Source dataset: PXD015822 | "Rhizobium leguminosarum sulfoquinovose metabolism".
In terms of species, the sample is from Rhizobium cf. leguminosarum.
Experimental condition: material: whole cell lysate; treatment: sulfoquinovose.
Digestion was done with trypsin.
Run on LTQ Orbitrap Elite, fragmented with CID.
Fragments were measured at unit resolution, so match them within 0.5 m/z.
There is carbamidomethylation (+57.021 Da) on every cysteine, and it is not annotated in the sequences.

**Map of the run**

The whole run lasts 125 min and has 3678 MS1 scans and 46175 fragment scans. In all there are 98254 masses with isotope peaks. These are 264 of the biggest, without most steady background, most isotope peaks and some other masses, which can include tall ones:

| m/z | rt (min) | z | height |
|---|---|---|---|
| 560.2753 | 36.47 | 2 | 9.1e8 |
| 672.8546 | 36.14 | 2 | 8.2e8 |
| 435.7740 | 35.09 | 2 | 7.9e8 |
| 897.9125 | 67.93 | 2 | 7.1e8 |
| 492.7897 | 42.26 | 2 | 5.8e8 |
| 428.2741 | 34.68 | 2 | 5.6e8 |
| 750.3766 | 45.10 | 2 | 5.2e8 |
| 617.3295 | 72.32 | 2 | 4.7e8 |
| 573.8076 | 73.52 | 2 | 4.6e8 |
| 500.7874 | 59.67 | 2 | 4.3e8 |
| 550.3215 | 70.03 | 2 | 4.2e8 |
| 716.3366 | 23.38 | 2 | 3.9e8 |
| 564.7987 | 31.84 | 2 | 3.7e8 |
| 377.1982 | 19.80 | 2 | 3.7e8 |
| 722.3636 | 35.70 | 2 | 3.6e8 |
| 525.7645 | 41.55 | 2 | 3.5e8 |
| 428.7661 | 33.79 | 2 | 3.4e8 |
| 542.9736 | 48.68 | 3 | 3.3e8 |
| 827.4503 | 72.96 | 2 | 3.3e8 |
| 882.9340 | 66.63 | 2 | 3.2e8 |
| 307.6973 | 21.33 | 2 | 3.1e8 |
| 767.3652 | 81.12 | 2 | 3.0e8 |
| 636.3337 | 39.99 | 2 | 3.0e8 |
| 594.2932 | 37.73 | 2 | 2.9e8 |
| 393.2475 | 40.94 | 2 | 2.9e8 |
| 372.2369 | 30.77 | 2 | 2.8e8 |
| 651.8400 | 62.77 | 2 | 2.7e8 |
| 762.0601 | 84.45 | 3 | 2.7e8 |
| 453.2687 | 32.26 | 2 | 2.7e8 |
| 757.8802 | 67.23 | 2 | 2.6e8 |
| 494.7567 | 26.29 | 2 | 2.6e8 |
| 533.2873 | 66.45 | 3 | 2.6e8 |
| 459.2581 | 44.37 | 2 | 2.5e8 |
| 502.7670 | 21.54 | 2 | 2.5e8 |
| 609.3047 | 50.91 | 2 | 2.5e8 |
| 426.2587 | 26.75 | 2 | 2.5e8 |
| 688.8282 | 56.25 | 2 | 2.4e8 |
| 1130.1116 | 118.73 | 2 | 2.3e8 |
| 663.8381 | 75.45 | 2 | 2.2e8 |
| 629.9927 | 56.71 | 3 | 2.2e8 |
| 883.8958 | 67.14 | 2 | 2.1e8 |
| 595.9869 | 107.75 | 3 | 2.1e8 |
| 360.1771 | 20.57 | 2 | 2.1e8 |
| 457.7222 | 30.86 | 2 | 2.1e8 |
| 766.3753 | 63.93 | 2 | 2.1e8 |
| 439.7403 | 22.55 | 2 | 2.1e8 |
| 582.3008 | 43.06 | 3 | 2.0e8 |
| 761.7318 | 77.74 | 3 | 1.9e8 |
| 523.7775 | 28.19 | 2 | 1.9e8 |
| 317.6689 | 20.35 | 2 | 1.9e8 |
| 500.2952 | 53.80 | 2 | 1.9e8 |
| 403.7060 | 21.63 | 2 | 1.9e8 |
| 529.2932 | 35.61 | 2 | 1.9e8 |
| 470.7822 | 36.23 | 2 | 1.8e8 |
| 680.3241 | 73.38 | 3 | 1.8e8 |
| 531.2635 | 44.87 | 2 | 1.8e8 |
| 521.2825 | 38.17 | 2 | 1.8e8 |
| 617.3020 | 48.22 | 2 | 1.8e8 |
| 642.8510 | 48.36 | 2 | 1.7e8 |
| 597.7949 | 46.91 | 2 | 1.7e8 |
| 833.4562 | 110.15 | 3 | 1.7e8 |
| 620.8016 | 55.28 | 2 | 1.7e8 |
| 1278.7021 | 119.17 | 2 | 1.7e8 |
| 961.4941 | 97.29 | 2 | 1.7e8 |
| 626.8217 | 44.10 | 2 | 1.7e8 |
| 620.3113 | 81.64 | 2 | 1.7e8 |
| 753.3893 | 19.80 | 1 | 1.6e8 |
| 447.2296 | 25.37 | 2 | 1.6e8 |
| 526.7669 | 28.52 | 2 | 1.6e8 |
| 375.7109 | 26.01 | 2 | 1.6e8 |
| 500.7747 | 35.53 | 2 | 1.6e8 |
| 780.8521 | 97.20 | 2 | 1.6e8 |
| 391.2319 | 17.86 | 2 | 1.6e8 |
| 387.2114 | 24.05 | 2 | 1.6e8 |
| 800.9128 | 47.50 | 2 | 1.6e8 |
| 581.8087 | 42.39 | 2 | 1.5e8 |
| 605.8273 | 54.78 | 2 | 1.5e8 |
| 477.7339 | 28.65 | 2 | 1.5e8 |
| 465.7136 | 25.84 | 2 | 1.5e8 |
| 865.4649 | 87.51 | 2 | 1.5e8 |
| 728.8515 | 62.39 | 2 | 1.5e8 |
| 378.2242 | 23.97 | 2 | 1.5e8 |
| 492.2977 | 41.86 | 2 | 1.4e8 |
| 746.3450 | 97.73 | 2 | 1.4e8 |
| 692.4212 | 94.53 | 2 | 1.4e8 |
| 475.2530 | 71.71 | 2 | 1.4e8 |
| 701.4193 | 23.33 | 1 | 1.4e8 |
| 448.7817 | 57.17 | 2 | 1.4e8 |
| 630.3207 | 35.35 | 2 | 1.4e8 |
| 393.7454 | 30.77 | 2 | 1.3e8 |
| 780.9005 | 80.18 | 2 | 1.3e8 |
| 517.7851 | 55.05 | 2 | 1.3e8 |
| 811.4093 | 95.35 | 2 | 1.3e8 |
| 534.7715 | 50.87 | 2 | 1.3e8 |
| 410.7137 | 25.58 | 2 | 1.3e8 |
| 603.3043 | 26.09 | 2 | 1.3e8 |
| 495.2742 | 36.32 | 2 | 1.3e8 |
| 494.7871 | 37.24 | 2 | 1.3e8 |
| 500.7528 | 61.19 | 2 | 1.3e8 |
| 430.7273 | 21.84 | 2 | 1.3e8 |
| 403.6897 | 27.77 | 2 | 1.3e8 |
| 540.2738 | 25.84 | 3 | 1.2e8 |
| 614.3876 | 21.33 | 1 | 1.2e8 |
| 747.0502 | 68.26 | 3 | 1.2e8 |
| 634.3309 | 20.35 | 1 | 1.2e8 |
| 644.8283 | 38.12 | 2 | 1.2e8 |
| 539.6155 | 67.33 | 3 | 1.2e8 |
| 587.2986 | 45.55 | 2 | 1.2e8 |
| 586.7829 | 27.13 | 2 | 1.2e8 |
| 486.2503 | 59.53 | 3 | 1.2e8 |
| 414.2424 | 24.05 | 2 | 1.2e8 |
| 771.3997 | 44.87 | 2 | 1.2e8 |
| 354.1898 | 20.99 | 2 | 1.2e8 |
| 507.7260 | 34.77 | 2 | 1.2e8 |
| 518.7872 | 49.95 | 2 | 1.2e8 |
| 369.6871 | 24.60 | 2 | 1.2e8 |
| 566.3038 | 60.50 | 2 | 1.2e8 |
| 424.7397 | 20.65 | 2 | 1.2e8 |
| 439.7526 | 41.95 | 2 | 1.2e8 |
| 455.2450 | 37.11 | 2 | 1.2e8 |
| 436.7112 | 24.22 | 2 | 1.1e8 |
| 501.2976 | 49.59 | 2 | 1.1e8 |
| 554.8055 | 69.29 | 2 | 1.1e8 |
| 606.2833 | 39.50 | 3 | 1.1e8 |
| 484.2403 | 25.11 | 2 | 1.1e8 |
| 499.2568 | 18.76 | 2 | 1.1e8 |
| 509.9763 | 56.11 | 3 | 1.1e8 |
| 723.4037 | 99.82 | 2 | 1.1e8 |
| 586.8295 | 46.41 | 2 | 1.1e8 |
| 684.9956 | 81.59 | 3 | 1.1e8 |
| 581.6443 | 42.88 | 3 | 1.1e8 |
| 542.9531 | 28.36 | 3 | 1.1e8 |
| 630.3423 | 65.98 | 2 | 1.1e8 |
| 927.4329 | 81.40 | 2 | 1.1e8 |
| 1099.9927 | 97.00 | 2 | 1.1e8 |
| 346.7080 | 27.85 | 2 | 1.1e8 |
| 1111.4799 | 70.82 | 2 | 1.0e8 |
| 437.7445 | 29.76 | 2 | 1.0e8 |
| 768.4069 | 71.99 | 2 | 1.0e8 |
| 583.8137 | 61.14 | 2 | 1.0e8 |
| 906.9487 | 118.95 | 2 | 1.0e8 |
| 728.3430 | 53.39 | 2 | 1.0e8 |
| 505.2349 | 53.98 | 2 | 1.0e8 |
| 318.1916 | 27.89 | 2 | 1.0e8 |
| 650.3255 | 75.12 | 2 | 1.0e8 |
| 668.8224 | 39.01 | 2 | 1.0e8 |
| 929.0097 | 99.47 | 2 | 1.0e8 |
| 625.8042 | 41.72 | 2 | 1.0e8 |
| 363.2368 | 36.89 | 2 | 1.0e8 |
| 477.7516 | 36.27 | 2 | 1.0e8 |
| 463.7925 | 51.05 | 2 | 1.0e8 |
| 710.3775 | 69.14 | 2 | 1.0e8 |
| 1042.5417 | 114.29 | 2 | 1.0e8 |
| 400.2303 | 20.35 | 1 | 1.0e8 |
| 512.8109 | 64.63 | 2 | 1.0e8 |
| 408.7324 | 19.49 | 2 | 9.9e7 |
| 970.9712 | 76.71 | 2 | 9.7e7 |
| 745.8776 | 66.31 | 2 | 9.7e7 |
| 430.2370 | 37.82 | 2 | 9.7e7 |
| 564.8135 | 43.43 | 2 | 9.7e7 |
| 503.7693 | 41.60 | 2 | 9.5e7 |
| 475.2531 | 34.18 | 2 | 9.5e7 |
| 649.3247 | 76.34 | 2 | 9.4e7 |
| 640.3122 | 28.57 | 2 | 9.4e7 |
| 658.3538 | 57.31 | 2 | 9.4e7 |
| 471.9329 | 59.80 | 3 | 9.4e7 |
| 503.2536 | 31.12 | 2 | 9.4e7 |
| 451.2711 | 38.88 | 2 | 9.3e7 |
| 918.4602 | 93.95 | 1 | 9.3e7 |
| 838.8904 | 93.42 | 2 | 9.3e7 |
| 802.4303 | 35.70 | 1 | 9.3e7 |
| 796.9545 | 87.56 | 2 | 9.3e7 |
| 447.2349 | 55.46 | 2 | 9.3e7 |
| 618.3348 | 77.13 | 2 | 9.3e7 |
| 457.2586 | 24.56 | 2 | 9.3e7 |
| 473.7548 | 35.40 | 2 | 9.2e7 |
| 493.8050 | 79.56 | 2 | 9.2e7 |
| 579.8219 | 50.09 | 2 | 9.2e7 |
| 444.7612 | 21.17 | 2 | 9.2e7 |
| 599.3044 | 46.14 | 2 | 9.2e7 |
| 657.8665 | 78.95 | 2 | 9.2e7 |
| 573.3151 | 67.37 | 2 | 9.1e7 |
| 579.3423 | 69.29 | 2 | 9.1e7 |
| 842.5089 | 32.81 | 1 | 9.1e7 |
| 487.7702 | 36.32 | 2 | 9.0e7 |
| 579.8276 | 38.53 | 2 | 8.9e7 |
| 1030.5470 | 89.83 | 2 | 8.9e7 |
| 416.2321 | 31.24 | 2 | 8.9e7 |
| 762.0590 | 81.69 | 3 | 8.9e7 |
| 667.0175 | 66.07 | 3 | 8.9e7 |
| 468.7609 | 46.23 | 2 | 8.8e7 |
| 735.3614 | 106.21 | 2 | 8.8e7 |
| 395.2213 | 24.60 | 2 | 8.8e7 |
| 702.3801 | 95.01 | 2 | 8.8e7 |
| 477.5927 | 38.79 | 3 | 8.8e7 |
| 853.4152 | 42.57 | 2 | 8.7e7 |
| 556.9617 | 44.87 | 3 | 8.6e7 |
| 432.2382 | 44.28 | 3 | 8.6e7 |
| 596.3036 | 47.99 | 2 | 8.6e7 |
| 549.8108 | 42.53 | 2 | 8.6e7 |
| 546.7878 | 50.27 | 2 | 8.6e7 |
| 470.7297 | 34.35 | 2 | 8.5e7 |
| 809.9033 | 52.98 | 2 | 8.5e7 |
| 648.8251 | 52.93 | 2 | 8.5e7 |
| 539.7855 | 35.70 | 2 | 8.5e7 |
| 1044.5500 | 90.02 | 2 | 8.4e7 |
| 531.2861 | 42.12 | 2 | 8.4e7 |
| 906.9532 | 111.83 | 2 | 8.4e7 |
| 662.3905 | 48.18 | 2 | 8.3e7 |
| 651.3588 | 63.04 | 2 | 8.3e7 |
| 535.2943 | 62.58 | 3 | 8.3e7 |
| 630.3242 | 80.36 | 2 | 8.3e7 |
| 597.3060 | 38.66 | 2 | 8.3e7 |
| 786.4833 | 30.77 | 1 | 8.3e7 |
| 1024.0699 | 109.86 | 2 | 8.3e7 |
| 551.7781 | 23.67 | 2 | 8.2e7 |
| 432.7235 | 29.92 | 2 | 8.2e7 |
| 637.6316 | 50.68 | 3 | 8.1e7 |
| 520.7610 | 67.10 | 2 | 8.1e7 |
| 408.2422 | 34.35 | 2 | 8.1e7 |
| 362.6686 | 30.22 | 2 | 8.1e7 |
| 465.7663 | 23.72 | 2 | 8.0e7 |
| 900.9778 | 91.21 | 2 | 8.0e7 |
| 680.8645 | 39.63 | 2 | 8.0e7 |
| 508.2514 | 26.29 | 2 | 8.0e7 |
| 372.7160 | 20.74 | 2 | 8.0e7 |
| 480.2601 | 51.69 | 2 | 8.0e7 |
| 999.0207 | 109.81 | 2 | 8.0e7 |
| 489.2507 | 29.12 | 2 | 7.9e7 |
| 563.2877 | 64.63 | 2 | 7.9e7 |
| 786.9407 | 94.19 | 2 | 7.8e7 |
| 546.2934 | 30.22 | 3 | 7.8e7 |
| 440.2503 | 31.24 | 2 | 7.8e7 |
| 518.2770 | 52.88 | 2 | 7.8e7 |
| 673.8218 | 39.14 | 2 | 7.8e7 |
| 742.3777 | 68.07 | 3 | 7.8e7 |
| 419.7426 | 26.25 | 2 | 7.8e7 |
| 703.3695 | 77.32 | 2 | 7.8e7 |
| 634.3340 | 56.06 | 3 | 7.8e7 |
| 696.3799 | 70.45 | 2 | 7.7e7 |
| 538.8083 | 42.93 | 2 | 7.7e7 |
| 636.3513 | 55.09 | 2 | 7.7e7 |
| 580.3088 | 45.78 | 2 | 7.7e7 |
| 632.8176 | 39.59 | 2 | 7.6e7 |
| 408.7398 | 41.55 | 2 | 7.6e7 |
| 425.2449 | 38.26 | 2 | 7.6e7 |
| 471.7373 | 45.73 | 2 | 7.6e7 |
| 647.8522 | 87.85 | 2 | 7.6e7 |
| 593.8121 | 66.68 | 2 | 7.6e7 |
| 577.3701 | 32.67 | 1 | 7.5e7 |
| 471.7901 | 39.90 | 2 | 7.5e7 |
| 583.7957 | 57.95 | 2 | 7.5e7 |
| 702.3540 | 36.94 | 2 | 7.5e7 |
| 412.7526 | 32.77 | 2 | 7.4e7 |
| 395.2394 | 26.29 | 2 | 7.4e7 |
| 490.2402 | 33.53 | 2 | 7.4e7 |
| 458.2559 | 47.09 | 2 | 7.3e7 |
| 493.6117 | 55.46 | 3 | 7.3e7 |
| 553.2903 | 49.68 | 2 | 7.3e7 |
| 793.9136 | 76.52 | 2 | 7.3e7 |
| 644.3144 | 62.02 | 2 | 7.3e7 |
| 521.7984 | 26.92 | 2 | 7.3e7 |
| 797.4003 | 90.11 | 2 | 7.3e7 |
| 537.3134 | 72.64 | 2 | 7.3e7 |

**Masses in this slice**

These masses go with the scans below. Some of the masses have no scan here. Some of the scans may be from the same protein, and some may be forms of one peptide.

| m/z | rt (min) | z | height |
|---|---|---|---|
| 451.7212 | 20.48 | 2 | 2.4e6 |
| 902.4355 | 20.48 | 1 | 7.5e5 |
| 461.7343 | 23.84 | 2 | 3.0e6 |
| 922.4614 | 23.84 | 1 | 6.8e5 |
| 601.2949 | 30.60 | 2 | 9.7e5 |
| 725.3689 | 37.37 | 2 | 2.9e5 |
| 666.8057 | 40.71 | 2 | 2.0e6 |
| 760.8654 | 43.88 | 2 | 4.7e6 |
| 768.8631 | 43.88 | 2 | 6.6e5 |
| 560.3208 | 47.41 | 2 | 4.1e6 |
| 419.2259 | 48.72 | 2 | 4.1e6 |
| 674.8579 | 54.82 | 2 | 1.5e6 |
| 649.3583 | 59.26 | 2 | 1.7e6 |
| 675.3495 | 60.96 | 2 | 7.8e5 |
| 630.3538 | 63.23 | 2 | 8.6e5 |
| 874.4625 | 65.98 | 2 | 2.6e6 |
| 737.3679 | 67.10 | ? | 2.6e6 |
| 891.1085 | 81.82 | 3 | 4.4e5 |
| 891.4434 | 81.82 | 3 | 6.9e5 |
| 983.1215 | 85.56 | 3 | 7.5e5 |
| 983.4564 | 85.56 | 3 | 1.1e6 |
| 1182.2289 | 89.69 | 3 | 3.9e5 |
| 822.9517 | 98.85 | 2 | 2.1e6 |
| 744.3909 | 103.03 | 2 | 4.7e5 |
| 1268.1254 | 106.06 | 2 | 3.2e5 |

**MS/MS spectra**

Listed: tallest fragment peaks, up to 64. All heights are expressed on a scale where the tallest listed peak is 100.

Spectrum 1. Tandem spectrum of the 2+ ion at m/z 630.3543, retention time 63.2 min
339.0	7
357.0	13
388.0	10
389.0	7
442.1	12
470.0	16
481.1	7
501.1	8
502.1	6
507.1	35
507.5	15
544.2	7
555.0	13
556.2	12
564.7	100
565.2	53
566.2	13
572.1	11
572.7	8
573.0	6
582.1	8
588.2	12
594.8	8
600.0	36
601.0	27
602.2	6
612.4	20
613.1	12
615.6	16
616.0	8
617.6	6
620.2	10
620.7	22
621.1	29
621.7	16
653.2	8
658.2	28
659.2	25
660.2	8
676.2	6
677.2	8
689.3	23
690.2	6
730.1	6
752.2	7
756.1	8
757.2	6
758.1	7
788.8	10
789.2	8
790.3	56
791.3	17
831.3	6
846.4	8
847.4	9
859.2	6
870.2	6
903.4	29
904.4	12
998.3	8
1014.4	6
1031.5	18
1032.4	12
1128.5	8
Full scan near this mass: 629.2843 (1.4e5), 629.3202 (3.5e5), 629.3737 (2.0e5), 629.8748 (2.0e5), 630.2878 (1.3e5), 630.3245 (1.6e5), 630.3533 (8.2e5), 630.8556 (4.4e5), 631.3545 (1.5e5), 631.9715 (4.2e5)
Explained peaks:
mz,ion
388.0,y3
501.1,y4
588.2,y5
689.3,y6
790.3,y7
903.4,y8
1031.5,y9
1128.5,y10
564.7,y10++
357.0,b3
470.0,b4
1014.4,y9-NH3
339.0,b3-H2O
442.1,a4
621.1,precursor-H2O++
690.2,y6 M+1
791.3,y7 M+1
904.4,y8 M+1
1032.4,y9 M+1
What it could be:
1) MPQLTTSLLQK (99%)
Protein: Sugar ABC transporter substrate-binding protein (A4U53_15730, A0A179BWJ8, Rhizobium leguminosarum)

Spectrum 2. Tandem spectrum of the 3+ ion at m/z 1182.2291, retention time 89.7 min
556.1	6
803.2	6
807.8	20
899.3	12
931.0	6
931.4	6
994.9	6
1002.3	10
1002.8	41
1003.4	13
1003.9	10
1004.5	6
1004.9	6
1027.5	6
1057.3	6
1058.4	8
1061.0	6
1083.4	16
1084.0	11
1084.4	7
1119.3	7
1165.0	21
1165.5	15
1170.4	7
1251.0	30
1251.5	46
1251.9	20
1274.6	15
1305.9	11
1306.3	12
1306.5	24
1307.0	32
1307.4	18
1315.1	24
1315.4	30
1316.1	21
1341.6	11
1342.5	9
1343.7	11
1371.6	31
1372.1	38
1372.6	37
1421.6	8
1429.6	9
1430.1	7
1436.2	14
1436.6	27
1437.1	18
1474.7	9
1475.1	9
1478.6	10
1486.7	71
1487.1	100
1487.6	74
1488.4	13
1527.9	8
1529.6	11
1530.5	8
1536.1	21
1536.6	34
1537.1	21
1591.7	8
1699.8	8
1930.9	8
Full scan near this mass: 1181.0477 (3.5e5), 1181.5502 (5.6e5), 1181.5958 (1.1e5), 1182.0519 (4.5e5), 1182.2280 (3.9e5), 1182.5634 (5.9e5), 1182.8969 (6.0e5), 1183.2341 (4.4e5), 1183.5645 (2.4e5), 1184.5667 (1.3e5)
Explained peaks:
mz,ion
1274.6,y12
1486.7,y14
931.4,y17++
1084.0,y20++
1165.5,y21++
1251.5,y23++
1315.4,y24++
1372.1,y25++
1436.2,y26++
1487.1,y27++
1536.6,y28++
803.2,b8
1436.6,b14
1930.9,b18
1421.6,b26++
1699.8,b32++
1372.6,y13-NH3
1306.3,y24-H2O++
1027.5,b10-NH3
What it could be:
1) SGNSQVTEIQGDYGTFFVKPDGSYTYVLSDAAK (99%)
Protein: Autoaggregation protein (HLI17_26530, A0A7Y2R9C2, Rhizobium laguerreae)

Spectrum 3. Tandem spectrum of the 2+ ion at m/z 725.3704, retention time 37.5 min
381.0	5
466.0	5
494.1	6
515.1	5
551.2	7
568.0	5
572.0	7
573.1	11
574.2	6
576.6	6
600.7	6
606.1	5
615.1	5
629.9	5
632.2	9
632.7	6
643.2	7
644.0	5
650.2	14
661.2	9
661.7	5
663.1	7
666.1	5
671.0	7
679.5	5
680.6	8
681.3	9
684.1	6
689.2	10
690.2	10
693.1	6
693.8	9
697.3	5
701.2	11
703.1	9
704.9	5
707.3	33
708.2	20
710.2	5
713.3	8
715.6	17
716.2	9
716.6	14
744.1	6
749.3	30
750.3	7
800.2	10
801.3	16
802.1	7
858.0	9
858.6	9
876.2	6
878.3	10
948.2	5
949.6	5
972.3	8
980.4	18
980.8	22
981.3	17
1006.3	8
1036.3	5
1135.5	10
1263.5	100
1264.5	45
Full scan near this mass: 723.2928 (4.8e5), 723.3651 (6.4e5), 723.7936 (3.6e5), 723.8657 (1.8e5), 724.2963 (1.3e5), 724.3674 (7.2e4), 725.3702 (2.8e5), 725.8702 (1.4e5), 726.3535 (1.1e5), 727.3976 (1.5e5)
Explained peaks:
mz,ion
572.0,y5
701.2,y6
800.2,y7
551.2,b5
650.2,b6
749.3,b7
878.3,b8
1006.3,b9
1135.5,b10
1263.5,b11
684.1,y6-NH3
632.2,b6-H2O
716.2,precursor-H2O++
750.3,b7 M+1
1264.5,b11 M+1
What it could be:
1) HATLQVVEQEQPA (90%)
Protein: Segregation and condensation protein A (A4A59_04425, A0A154I9Z4, Rhizobium leguminosarum)

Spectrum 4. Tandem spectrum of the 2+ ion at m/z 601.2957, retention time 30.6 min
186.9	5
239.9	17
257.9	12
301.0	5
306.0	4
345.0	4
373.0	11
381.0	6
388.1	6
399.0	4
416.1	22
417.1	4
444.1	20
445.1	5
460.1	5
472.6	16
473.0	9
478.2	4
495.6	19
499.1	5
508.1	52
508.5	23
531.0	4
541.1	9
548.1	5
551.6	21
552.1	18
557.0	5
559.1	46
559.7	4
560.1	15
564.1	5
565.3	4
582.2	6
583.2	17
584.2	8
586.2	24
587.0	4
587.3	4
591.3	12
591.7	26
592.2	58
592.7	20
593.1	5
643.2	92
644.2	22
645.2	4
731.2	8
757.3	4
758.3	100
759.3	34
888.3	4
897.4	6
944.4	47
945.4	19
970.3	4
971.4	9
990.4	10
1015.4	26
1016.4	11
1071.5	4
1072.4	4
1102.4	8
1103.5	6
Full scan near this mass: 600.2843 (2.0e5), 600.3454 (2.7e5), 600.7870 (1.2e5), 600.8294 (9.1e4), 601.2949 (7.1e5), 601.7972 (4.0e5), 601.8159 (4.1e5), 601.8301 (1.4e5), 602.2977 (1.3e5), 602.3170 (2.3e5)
Explained peaks:
mz,ion
301.0,y3
388.1,y4
586.2,y6
643.2,y7
758.3,y8
944.4,y9
472.6,y9++
1015.4,y10
508.1,y10++
1102.4,y11
551.6,y11++
186.9,b2
257.9,b3
444.1,b4
559.1,b5
239.9,b3-H2O
541.1,b5-H2O
416.1,a4
531.0,a5
592.2,precursor-H2O++
445.1,b4 M+1
587.0,y6 M+1
644.2,y7 M+1
759.3,y8 M+1
945.4,y9 M+1
1016.4,y10 M+1
1103.5,y11 M+1
What it could be:
1) VSAWDGPTSGPK (99%)
Protein: Sugar ABC transporter substrate-binding protein (A4U53_15730, A0A179BWJ8, Rhizobium leguminosarum)

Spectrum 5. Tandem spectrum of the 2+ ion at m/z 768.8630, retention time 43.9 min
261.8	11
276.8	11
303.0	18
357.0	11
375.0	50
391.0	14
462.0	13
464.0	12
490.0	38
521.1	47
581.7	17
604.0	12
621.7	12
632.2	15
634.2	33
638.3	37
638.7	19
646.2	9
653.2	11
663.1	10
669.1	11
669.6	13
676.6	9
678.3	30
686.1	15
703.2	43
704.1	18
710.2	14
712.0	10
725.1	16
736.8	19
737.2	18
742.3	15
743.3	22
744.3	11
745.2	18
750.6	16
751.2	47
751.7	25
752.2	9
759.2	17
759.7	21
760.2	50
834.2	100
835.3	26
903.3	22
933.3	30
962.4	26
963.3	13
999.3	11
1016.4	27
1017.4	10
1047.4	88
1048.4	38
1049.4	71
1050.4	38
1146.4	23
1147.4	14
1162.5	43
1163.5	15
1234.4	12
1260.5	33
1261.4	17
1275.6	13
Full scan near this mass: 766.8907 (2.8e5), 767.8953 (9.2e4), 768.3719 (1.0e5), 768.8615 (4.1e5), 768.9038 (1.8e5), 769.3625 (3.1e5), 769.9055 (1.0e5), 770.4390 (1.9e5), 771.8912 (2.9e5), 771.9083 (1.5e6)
Explained peaks:
mz,ion
464.0,y4
521.1,y5
634.2,y6
834.2,y8
933.3,y9
1047.4,y10
1146.4,y11
1260.5,y12
276.8,b2
391.0,b3
490.0,b4
604.0,b5
703.2,b6
903.3,b8
1016.4,b9
745.2,y7-H2O
686.1,b6-NH3
999.3,b9-NH3
462.0,a4
759.7,precursor-H2O++
704.1,b6 M+1
835.3,y8 M+1
1017.4,b9 M+1
1048.4,y10 M+1
1147.4,y11 M+1
What it could be:
1) M[+15.9949]ENVNVAEIGSTEK (99%)
Protein: Flagellar motor protein MotA (HFO42_17530, A0AAJ1EF13, Rhizobium leguminosarum)

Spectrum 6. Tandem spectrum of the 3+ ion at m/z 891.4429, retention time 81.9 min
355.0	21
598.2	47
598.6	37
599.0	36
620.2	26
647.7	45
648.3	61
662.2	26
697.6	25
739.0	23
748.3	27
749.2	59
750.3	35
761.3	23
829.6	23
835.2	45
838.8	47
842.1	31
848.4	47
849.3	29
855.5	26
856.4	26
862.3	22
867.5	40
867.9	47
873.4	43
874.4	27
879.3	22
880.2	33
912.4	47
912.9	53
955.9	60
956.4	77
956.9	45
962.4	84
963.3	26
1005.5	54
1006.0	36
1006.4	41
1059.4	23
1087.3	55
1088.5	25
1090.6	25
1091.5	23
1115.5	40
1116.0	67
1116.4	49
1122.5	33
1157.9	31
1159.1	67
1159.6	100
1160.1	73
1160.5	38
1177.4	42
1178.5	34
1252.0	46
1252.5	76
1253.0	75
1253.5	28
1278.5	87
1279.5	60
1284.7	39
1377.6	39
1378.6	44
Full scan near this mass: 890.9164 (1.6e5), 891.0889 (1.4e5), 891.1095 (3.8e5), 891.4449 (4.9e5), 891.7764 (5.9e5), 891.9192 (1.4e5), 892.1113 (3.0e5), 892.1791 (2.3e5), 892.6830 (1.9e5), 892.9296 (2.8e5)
Explained peaks:
mz,ion
620.2,y6
749.2,y7
962.4,y9
1090.6,y10
1177.4,y11
1278.5,y12
1377.6,y13
956.4,y18++
1005.5,y19++
1087.3,y20++
1116.0,y21++
1159.6,y22++
1252.5,y23++
835.2,y23+++
867.5,y24+++
355.0,b3
662.2,b6
761.3,b7
648.3,b12++
697.6,b13++
748.3,b14++
855.5,b16++
1157.9,b21++
739.0,y14++ or b14-H2O++
848.4,y8 or b8
912.4,y17++ or b17++
750.3,y7 M+1
963.3,y9 M+1
1178.5,y11 M+1
1279.5,y12 M+1
What it could be:
1) APWSGYVSPLHVVTSQNVEFDGGPK picked at isotope +1 (90%)
Protein: Sugar ABC transporter substrate-binding protein (A4U53_15730, A0A179BWJ8, Rhizobium leguminosarum)

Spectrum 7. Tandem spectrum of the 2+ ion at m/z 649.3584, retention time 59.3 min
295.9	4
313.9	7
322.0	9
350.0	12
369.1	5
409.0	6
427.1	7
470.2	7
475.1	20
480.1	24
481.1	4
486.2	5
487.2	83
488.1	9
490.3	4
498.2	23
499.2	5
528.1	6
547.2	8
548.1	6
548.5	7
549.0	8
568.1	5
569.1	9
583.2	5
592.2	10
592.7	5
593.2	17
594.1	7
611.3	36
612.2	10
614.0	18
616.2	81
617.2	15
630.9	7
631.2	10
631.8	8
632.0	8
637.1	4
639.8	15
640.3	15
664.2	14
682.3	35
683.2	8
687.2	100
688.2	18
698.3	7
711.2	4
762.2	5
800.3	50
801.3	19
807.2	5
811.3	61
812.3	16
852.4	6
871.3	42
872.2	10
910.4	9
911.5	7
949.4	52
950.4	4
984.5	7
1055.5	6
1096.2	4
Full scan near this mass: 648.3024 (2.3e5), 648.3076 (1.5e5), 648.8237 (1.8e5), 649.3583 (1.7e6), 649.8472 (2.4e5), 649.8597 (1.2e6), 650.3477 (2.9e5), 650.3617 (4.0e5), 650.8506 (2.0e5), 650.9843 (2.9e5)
Explained peaks:
mz,ion
487.2,y4
616.2,y5
687.2,y6
800.3,y7
871.3,y8
984.5,y9
1055.5,y10
498.2,b5
611.3,b6
682.3,b7
811.3,b8
409.0,b4-H2O
480.1,b5-H2O
593.2,b6-H2O
664.2,b7-H2O
640.3,precursor-H2O++
481.1,b5-H2O M+1
488.1,y4 M+1
499.2,b5 M+1
594.1,b6-H2O M+1
612.2,b6 M+1
617.2,y5 M+1
683.2,b7 M+1
688.2,y6 M+1
801.3,y7 M+1
812.3,b8 M+1
872.2,y8 M+1
What it could be:
1) ELALALAEPQSR (99%)
Protein: MarR family transcriptional regulator (A4U53_02100, A0A179BQN2, Rhizobium leguminosarum)

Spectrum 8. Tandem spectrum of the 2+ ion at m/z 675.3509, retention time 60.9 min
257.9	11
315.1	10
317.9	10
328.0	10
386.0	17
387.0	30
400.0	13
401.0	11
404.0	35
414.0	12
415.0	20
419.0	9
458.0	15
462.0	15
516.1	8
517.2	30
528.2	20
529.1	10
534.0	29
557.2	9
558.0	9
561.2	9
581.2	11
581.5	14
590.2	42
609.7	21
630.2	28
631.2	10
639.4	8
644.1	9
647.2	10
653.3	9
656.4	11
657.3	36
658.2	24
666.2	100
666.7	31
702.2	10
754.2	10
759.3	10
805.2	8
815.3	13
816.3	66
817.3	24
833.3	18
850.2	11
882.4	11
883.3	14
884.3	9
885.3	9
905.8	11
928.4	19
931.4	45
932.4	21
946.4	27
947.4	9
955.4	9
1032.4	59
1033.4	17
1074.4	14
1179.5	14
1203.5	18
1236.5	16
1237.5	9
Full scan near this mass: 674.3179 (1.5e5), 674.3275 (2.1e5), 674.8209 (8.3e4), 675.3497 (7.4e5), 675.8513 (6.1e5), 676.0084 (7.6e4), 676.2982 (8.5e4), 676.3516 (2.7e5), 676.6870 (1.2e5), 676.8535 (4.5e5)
Explained peaks:
mz,ion
404.0,y3
517.2,y4
630.2,y5
759.3,y6
816.3,y7
931.4,y8
1032.4,y9
1179.5,y10
590.2,y10++
1236.5,y11
317.9,b3
419.0,b4
534.0,b5
833.3,b8
946.4,b9
1074.4,b10
1203.5,b11
516.1,b5-H2O
702.2,b7-H2O
815.3,b8-H2O
928.4,b9-H2O
666.2,precursor-H2O++
631.2,y5 M+1
817.3,y7 M+1
932.4,y8 M+1
947.4,b9 M+1
1033.4,y9 M+1
1237.5,y11 M+1
What it could be:
1) IGFTN[+0.9840]GELIQEK (95%)
Protein: Autoaggregation protein (HLI17_26530, A0A7Y2R9C2, Rhizobium laguerreae)

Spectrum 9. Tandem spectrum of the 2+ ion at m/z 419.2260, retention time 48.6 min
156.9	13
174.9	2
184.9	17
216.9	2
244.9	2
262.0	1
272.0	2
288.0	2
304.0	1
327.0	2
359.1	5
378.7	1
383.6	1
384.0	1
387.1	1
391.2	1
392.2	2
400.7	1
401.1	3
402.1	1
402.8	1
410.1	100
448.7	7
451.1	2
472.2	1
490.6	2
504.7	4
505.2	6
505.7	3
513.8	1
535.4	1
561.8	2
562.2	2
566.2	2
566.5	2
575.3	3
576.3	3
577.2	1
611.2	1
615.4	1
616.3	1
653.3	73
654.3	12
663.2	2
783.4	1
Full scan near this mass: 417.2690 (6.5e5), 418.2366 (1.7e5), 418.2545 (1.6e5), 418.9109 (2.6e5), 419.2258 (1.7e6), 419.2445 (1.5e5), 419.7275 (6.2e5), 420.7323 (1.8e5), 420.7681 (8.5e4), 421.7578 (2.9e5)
Explained peaks:
mz,ion
174.9,y1
288.0,y2
566.2,y4
653.3,y5
184.9,b2
359.1,a4
156.9,y1-H2O or a2
410.1,precursor-H2O++
654.3,y5 M+1
What it could be:
1) ALSDYLR (85%)
Protein: Flagellar motor protein MotA (HFO42_17530, A0AAJ1EF13, Rhizobium leguminosarum)

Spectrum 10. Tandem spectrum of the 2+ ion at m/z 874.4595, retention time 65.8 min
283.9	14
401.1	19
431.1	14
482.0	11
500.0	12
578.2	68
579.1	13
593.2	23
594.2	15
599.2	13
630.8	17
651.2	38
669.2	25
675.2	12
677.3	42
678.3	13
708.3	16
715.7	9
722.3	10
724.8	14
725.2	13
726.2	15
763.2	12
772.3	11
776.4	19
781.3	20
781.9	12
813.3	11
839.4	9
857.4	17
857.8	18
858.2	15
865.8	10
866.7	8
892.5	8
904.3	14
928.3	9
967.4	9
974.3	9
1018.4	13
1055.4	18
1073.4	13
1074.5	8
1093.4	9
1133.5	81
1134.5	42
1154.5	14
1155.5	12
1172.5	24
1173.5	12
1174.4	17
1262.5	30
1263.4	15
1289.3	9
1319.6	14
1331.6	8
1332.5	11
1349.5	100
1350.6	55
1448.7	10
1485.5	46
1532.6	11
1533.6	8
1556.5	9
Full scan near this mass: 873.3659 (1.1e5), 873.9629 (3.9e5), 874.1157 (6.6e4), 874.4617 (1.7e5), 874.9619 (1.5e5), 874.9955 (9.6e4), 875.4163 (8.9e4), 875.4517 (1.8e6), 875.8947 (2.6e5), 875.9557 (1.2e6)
Explained peaks: none made
What it could be: no peptide assigned

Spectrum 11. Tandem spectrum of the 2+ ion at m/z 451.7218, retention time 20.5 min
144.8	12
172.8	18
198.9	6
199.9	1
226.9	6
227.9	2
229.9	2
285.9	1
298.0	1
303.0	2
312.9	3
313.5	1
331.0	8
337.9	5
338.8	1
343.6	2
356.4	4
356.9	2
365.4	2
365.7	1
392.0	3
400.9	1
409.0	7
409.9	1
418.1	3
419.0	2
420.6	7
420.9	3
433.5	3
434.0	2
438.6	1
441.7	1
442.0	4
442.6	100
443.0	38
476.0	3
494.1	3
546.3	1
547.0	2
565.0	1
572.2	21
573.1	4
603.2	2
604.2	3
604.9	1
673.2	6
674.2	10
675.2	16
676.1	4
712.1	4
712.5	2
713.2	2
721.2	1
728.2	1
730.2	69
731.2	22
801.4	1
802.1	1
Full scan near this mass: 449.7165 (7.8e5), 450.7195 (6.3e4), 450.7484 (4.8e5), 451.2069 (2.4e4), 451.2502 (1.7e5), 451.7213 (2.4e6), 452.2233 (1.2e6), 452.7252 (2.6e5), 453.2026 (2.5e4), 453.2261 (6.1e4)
Explained peaks:
mz,ion
337.9,y2
409.0,y3
572.2,y4
673.2,y5
730.2,y6
172.8,b2
331.0,b4
494.1,b5
712.1,y6-H2O
476.0,b5-H2O
144.8,a2
303.0,a4
442.6,precursor-H2O++
409.9,y3 M+1
573.1,y4 M+1
731.2,y6 M+1
What it could be:
1) TAGTYAYR (99%)
Protein: Flagellar motor protein MotA (HFO42_17530, A0AAJ1EF13, Rhizobium leguminosarum)

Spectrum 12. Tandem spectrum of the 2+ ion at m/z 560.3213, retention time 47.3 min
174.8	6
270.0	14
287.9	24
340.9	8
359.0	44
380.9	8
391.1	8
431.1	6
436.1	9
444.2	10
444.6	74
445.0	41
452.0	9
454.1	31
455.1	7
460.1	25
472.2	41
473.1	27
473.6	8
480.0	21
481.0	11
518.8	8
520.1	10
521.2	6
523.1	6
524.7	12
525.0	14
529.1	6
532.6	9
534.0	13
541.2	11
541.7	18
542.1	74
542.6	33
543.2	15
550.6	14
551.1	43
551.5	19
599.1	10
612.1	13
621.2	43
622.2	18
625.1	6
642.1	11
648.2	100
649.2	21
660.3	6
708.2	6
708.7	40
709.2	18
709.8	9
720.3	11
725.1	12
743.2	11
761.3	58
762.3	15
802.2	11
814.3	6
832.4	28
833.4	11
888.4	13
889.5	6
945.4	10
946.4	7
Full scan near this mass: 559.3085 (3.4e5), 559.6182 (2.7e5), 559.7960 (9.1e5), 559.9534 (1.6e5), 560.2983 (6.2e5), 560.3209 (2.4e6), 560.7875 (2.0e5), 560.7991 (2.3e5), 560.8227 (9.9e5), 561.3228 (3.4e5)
Explained peaks:
mz,ion
460.1,y4
648.2,y6
761.3,y7
832.4,y8
472.2,b5
660.3,b7
270.0,b3-H2O
340.9,b4-H2O
454.1,b5-H2O
541.2,b6-H2O
642.1,b7-H2O
743.2,b8-H2O
287.9,b3 or y2
359.0,b4 or y3
945.4,y9 or b10
551.1,precursor-H2O++
455.1,b5-H2O M+1
649.2,y6 M+1
762.3,y7 M+1
833.4,y8 M+1
What it could be:
1) SSLALSTTALR (85%)
2) TSVALSTTALR (15%)
Protein: Flagellar motor protein MotA (HFO42_17530, A0AAJ1EF13, Rhizobium leguminosarum)

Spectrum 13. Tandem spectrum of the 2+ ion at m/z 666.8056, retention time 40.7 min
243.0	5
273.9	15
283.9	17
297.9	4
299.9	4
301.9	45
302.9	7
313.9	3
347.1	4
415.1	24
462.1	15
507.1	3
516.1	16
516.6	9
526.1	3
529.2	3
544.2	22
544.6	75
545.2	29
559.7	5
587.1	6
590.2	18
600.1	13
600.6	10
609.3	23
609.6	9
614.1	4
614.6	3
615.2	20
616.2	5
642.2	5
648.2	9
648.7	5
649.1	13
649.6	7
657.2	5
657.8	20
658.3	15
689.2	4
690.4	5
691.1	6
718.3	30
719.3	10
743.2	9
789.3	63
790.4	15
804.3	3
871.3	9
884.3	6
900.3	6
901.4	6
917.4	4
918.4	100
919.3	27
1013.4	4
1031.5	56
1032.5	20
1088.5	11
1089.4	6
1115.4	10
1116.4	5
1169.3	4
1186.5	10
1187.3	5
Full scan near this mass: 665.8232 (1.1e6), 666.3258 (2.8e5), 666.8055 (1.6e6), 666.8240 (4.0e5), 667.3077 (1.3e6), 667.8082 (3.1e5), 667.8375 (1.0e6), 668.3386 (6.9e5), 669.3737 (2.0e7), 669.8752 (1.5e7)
Explained peaks:
mz,ion
347.1,y3
462.1,y4
590.2,y5
718.3,y6
789.3,y7
918.4,y8
1031.5,y9
609.3,y10++
301.9,b2
415.1,b3
544.2,b4
615.2,b5
743.2,b6
871.3,b7
1115.4,b9
1186.5,b10
900.3,y8-H2O
1013.4,y9-H2O
283.9,b2-H2O
526.1,b4-H2O
273.9,a2
516.1,a4 or y9++
657.8,precursor-H2O++
616.2,b5 M+1
719.3,y6 M+1
790.4,y7 M+1
919.3,y8 M+1
1032.5,y9 M+1
1116.4,b9 M+1
1187.3,b10 M+1
What it could be:
1) DWIEAQQDEAK (99%)
Protein: Flagellar motor protein MotA (HFO42_17530, A0AAJ1EF13, Rhizobium leguminosarum)

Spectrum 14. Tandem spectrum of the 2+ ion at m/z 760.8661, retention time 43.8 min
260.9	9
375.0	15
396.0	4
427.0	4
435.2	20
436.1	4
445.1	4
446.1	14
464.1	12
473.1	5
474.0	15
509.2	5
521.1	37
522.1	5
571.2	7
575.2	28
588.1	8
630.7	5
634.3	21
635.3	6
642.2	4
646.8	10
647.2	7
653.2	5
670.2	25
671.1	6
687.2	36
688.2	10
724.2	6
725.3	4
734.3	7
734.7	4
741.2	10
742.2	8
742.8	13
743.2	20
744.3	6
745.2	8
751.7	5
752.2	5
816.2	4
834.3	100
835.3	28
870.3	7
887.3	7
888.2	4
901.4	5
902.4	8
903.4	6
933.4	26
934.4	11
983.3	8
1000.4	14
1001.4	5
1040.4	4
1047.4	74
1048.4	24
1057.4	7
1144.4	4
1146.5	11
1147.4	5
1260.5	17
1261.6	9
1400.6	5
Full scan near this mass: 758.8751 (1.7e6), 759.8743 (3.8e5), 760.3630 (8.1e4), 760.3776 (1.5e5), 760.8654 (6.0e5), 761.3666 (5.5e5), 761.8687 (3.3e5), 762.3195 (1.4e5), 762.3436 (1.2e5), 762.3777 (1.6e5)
Compared with scan 5, the neutral mass is about 15.99 Da lighter. Recurring here: scan 5's y4, y5, y6, y8, y9, y10, y11 and y12. Shifted by that mass: that scan's b2 to 260.9, b3 to 375.0, b4 to 474.0, b5 to 588.1, b6 to 687.2.
Explained peaks:
mz,ion
464.1,y4
521.1,y5
634.3,y6
834.3,y8
933.4,y9
1047.4,y10
1146.5,y11
1260.5,y12
630.7,y12++
260.9,b2
375.0,b3
474.0,b4
588.1,b5
687.2,b6
887.3,b8
1000.4,b9
1057.4,b10
1144.4,b11
745.2,y7-H2O
816.2,y8-H2O
571.2,b5-NH3
670.2,b6-NH3
741.2,b7-NH3
870.3,b8-NH3
983.3,b9-NH3
1040.4,b10-NH3
446.1,a4 or y4-H2O
751.7,precursor-H2O++
522.1,y5 M+1
635.3,y6 M+1
671.1,b6-NH3 M+1
688.2,b6 M+1
835.3,y8 M+1
888.2,b8 M+1
934.4,y9 M+1
1001.4,b9 M+1
1048.4,y10 M+1
1147.4,y11 M+1
1261.6,y12 M+1
What it could be:
1) MENVNVAEIGSTEK (99%)
Protein: Flagellar motor protein MotA (HFO42_17530, A0AAJ1EF13, Rhizobium leguminosarum)

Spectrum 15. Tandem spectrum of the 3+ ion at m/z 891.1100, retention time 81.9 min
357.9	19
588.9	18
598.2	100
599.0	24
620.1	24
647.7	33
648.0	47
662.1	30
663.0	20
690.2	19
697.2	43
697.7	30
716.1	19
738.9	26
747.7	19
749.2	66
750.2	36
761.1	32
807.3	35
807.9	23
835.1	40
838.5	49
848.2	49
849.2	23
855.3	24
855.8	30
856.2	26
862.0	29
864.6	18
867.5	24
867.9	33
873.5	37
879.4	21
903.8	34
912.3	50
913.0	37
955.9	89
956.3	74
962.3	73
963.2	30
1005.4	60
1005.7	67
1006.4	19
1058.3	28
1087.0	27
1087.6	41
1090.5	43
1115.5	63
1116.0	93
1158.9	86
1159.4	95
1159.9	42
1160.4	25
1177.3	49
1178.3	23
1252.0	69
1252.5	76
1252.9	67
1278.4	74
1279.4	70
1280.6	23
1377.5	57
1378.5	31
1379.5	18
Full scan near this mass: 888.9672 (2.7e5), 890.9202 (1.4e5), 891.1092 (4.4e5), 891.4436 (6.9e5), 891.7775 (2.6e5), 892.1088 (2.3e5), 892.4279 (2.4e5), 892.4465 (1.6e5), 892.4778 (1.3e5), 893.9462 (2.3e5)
Explained peaks:
mz,ion
357.9,y4
620.1,y6
749.2,y7
962.3,y9
1090.5,y10
1177.3,y11
1278.4,y12
1377.5,y13
807.3,y15++
955.9,y18++
1005.7,y19++
1087.0,y20++
1116.0,y21++
1158.9,y22++
1252.5,y23++
835.1,y23+++
867.5,y24+++
662.1,b6
761.1,b7
1058.3,b10
598.2,b11++
648.0,b12++
697.2,b13++
747.7,b14++
855.8,b16++
738.9,y14++ or b14-H2O++
848.2,b8 or y8
912.3,y17++ or b17++
750.2,y7 M+1
963.2,y9 M+1
1178.3,y11 M+1
1279.4,y12 M+1
1378.5,y13 M+1
What it could be:
1) APWSGYVSPLHVVTSQNVEFDGGPK (99%)
Protein: Sugar ABC transporter substrate-binding protein (A4U53_15730, A0A179BWJ8, Rhizobium leguminosarum)

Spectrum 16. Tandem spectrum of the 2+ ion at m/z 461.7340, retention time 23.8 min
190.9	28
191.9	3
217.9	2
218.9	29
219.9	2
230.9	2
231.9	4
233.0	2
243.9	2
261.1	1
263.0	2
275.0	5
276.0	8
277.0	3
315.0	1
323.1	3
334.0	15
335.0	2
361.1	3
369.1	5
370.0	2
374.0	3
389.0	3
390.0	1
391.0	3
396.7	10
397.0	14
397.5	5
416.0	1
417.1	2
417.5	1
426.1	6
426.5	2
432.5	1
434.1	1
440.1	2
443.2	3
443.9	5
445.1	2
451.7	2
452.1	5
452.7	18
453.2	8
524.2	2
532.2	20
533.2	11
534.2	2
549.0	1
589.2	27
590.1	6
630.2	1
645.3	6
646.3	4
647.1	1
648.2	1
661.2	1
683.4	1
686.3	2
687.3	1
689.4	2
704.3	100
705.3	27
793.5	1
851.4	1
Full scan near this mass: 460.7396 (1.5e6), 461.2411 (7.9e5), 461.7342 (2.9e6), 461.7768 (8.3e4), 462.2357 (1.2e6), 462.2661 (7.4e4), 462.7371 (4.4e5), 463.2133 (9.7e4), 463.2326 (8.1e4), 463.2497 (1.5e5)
Explained peaks:
mz,ion
275.0,y3
532.2,y6
589.2,y7
704.3,y8
426.1,y9++
218.9,b2
334.0,b3
391.0,b4
443.2,y5-H2O
190.9,a2
452.7,precursor-H2O++
590.1,y7 M+1
What it could be:
1) AFDGASVGAK (99%)
Protein: Autoaggregation protein (HLI17_26530, A0A7Y2R9C2, Rhizobium laguerreae)

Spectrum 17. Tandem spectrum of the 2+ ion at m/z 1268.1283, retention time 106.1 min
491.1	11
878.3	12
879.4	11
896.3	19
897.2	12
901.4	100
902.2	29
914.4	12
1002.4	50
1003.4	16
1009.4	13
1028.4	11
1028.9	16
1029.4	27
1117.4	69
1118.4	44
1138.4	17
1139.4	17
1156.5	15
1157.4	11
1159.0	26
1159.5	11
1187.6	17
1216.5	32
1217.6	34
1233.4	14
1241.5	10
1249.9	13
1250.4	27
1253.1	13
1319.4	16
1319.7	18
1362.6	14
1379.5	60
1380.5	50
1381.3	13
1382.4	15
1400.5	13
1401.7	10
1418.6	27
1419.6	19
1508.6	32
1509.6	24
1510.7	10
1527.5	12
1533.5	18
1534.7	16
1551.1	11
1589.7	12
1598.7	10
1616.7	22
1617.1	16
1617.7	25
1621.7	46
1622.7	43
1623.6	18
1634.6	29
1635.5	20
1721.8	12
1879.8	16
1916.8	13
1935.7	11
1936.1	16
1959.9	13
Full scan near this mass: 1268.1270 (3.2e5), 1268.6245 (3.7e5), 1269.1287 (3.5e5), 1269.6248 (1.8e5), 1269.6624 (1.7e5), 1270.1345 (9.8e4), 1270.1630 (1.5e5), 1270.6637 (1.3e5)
Explained peaks:
mz,ion
491.1,y4
901.4,y8
1002.4,y9
1117.4,y10
1216.5,y11
1379.5,y12
1508.6,y13
1621.7,y14
914.4,b9
1156.5,b11
1319.7,b12
1418.6,b13
1533.5,b14
1634.6,b15
896.3,b9-H2O
1009.4,b10-H2O
1138.4,b11-H2O
1616.7,b15-H2O
897.2,b9-H2O M+1
902.2,y8 M+1
1003.4,y9 M+1
1118.4,y10 M+1
1157.4,b11 M+1
1380.5,y12 M+1
1419.6,b13 M+1
1509.6,y13 M+1
1622.7,y14 M+1
1635.5,b15 M+1
What it could be:
1) EIEDLGGTVLEYVDTPIAETSQR (90%)
Protein: Sugar ABC transporter substrate-binding protein (A4U53_15730, A0A179BWJ8, Rhizobium leguminosarum)

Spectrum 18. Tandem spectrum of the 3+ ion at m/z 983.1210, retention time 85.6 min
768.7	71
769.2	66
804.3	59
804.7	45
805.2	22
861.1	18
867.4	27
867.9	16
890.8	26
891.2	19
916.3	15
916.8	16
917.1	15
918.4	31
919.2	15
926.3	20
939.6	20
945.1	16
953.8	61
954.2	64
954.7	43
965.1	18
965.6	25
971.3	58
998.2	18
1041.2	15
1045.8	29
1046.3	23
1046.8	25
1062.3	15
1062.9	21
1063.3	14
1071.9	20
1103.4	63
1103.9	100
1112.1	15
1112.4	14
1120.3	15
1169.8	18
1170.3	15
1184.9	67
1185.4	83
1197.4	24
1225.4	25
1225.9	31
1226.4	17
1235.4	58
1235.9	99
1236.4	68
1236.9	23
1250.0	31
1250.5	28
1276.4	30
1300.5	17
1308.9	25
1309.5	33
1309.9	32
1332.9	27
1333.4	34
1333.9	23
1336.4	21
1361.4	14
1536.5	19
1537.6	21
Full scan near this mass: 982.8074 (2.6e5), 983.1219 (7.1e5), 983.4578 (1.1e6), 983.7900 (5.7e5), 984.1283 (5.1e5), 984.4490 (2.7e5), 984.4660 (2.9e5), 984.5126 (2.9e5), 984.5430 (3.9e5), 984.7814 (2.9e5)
Explained peaks:
mz,ion
768.7,y13++
804.3,y14++
861.1,y15++
918.4,y16++
954.2,y17++
1046.3,y19++
1103.9,y20++
1185.4,y21++
1235.9,y22++
1309.5,y23++
1112.4,b11
What it could be:
1) ADGSFTYDLAADIAPGDHVTETVQYYK (90%)
Protein: Autoaggregation protein (HLI17_26530, A0A7Y2R9C2, Rhizobium laguerreae)

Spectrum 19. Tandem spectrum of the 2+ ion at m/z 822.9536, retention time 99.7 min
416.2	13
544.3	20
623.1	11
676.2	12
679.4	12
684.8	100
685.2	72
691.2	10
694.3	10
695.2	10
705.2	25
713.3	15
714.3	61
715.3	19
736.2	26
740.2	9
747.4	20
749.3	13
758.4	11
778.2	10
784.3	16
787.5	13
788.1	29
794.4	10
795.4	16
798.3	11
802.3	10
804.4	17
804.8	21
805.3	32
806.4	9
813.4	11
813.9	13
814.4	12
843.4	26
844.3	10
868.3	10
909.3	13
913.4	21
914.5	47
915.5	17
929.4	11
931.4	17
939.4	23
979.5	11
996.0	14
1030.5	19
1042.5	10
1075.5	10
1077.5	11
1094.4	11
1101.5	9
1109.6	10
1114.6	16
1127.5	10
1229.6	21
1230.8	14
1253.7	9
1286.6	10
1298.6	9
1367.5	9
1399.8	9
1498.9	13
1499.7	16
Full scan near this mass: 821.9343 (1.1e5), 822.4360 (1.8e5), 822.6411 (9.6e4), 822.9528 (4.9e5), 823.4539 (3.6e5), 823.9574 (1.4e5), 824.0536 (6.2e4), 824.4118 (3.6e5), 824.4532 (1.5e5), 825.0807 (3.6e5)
Explained peaks:
mz,ion
416.2,y4
544.3,y5
714.3,y7
843.4,y8
914.5,y9
1114.6,y11
802.3,b9
931.4,b10
1101.5,b12
1229.6,b13
1286.6,b14
1399.8,b15
1498.9,b16
1298.6,y13-H2O
713.3,b8-H2O
784.3,b9-H2O
913.4,b10-H2O
813.9,precursor-H2O++
715.3,y7 M+1
844.3,y8 M+1
915.5,y9 M+1
1230.8,b13 M+1
What it could be:
1) SVAAMASLAEGIQGLVK (99%)
Protein: Flagellar motor protein MotA (HFO42_17530, A0AAJ1EF13, Rhizobium leguminosarum)

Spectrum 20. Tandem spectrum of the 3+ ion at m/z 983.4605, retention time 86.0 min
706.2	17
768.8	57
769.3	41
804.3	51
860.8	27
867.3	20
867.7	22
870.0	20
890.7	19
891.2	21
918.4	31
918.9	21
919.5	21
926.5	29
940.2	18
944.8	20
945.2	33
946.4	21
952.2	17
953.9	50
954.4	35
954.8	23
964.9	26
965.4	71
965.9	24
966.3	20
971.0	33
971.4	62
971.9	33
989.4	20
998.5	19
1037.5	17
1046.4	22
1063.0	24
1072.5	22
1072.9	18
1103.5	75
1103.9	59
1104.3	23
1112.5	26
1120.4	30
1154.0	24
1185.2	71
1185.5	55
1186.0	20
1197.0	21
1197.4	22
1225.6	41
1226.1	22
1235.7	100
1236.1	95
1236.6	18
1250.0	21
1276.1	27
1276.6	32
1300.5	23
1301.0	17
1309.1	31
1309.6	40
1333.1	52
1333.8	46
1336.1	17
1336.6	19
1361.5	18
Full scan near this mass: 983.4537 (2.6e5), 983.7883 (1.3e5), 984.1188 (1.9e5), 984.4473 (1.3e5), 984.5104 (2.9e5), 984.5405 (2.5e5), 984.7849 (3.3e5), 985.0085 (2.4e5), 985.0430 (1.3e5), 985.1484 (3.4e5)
Explained peaks:
mz,ion
768.8,y13++
804.3,y14++
860.8,y15++
918.4,y16++
953.9,y17++
989.4,y18++
1046.4,y19++
1103.5,y20++
1185.2,y21++
1235.7,y22++
1309.6,y23++
1112.5,b11
706.2,b14++
What it could be:
1) ADGSFTYDLAADIAPGDHVTETVQYYK picked at isotope +1 (90%)
Protein: Autoaggregation protein (HLI17_26530, A0A7Y2R9C2, Rhizobium laguerreae)

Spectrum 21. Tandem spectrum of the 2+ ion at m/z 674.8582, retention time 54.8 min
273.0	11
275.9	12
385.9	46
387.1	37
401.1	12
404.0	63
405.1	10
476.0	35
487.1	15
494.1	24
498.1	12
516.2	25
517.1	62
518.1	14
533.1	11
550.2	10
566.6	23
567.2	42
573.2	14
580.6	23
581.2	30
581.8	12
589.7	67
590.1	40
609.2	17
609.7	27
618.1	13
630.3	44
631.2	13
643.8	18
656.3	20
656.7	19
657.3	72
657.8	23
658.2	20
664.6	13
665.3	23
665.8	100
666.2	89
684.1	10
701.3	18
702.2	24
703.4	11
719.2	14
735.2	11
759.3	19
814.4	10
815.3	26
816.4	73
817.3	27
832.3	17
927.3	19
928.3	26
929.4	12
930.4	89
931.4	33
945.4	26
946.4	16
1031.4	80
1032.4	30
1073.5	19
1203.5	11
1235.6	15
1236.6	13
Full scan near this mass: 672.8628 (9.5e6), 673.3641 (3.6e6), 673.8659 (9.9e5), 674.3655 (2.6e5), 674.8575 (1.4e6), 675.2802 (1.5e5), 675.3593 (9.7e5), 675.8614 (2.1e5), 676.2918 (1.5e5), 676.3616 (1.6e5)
Relative to scan 8, the neutral mass is about 0.99 Da lighter. The peaks in common include that scan's y3, y4, y5, y6 and y7.
Explained peaks:
mz,ion
275.9,y2
404.0,y3
517.1,y4
630.3,y5
759.3,y6
816.4,y7
930.4,y8
1031.4,y9
589.7,y10++
1235.6,y11
533.1,b5
590.1,b6
719.2,b7
832.3,b8
945.4,b9
1073.5,b10
401.1,b4-H2O
516.2,b5-NH3
573.2,b6-NH3
701.3,b7-H2O
702.2,b7-NH3
814.4,b8-H2O
815.3,b8-NH3
927.3,b9-H2O
928.3,b9-NH3
665.8,precursor-H2O++
405.1,y3 M+1
518.1,y4 M+1
631.2,y5 M+1
703.4,b7-NH3 M+1
817.3,y7 M+1
929.4,b9-NH3 M+1
931.4,y8 M+1
946.4,b9 M+1
1032.4,y9 M+1
1236.6,y11 M+1
What it could be:
1) IGFTNGELIQEK (95%)
2) IGFTNGELLQEK (5%)
Protein: Autoaggregation protein (HLI17_26530, A0A7Y2R9C2, Rhizobium laguerreae)

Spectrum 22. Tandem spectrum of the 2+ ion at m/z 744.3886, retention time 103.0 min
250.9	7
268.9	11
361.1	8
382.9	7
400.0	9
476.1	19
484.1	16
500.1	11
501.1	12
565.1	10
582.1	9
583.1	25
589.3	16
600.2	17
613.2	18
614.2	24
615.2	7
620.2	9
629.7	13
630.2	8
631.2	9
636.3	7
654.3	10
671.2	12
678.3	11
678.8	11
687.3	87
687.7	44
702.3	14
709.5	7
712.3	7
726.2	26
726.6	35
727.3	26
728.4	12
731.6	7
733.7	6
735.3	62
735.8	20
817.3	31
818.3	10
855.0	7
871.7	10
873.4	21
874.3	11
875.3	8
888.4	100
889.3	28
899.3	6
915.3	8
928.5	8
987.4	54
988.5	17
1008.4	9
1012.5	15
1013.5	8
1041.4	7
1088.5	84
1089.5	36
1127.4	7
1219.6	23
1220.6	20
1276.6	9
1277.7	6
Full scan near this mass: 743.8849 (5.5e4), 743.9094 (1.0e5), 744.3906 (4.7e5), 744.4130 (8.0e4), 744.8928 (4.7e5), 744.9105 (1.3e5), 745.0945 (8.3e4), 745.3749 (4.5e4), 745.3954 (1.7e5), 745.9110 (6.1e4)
Explained peaks:
mz,ion
361.1,y3
476.1,y4
589.3,y5
702.3,y6
817.3,y7
888.4,y8
987.4,y9
1088.5,y10
1219.6,y11
1276.6,y12
687.3,y13++
268.9,b3
400.0,b4
501.1,b5
600.2,b6
671.2,b7
899.3,b9
1012.5,b10
1127.4,b11
250.9,b3-H2O
382.9,b4-NH3
484.1,b5-NH3
582.1,b6-H2O
583.1,b6-NH3
654.3,b7-NH3
735.3,precursor-H2O++
818.3,y7 M+1
889.3,y8 M+1
988.5,y9 M+1
1013.5,b10 M+1
1089.5,y10 M+1
1220.6,y11 M+1
1277.7,y12 M+1
What it could be:
1) NPGMTVADLLDTLK (99%)
Protein: MarR family transcriptional regulator (A4U53_02100, A0A179BQN2, Rhizobium leguminosarum)

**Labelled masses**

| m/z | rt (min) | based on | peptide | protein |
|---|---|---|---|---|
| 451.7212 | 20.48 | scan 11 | TAGTYAYR | Flagellar motor protein MotA (A0AAJ1EF13) |
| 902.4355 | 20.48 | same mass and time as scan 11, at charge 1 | TAGTYAYR | Flagellar motor protein MotA (A0AAJ1EF13) |
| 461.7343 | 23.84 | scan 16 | AFDGASVGAK | Autoaggregation protein (A0A7Y2R9C2) |
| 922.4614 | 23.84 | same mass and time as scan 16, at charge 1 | AFDGASVGAK | Autoaggregation protein (A0A7Y2R9C2) |
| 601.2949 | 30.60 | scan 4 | VSAWDGPTSGPK | Sugar ABC transporter substrate-binding protein (A0A179BWJ8) |
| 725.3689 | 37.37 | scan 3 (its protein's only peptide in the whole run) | HATLQVVEQEQPA | Segregation and condensation protein A (A0A154I9Z4) (rests on one peptide) |
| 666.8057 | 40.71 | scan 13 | DWIEAQQDEAK | Flagellar motor protein MotA (A0AAJ1EF13) |
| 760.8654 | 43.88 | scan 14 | MENVNVAEIGSTEK | Flagellar motor protein MotA (A0AAJ1EF13) |
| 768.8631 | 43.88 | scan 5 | M[+15.9949]ENVNVAEIGSTEK | Flagellar motor protein MotA (A0AAJ1EF13) |
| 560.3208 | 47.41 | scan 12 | SSLALSTTALR | Flagellar motor protein MotA (A0AAJ1EF13) |
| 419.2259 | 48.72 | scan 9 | ALSDYLR | Flagellar motor protein MotA (A0AAJ1EF13) |
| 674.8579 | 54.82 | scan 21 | IGFTNGELIQEK | Autoaggregation protein (A0A7Y2R9C2) |
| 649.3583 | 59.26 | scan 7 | ELALALAEPQSR | MarR family transcriptional regulator (A0A179BQN2) |
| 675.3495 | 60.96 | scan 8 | IGFTN[+0.9840]GELIQEK | Autoaggregation protein (A0A7Y2R9C2) |
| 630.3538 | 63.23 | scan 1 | MPQLTTSLLQK | Sugar ABC transporter substrate-binding protein (A0A179BWJ8) |
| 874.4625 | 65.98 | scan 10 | unassigned | - |
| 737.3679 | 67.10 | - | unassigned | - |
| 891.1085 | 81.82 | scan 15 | APWSGYVSPLHVVTSQNVEFDGGPK | Sugar ABC transporter substrate-binding protein (A0A179BWJ8) |
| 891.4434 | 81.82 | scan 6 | APWSGYVSPLHVVTSQNVEFDGGPK picked at isotope +1 | Sugar ABC transporter substrate-binding protein (A0A179BWJ8) |
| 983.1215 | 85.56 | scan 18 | ADGSFTYDLAADIAPGDHVTETVQYYK | Autoaggregation protein (A0A7Y2R9C2) |
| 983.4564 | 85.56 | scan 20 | ADGSFTYDLAADIAPGDHVTETVQYYK picked at isotope +1 | Autoaggregation protein (A0A7Y2R9C2) |
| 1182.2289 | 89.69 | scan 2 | SGNSQVTEIQGDYGTFFVKPDGSYTYVLSDAAK | Autoaggregation protein (A0A7Y2R9C2) |
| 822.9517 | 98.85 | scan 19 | SVAAMASLAEGIQGLVK | Flagellar motor protein MotA (A0AAJ1EF13) |
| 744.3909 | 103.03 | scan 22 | NPGMTVADLLDTLK | MarR family transcriptional regulator (A0A179BQN2) |
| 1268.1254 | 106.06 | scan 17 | EIEDLGGTVLEYVDTPIAETSQR | Sugar ABC transporter substrate-binding protein (A0A179BWJ8) |

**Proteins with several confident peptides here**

- Scans 1, 4, 6, 15 and 17: 4 peptides of Sugar ABC transporter substrate-binding protein (A4U53_15730, A0A179BWJ8, Rhizobium leguminosarum). These scans cover residues 41-52, 207-240 and 322-346 of its 365 residues.
- Scans 2, 8, 16, 18, 20 and 21: 4 peptides of Autoaggregation protein (HLI17_26530, A0A7Y2R9C2, Rhizobium laguerreae). These scans cover residues 37-91 and 182-208 of its 236 residues.
- Scans 5, 9, 11, 12, 13, 14 and 19: 6 peptides of Flagellar motor protein MotA (HFO42_17530, A0AAJ1EF13, Rhizobium leguminosarum). These scans cover residues 1-22, 121-131, 272-278, 291-307 and 318-328 of its 367 residues.
- Scans 7 and 22: 2 peptides of MarR family transcriptional regulator (A4U53_02100, A0A179BQN2, Rhizobium leguminosarum). These scans cover residues 67-80 and 121-132 of its 163 residues.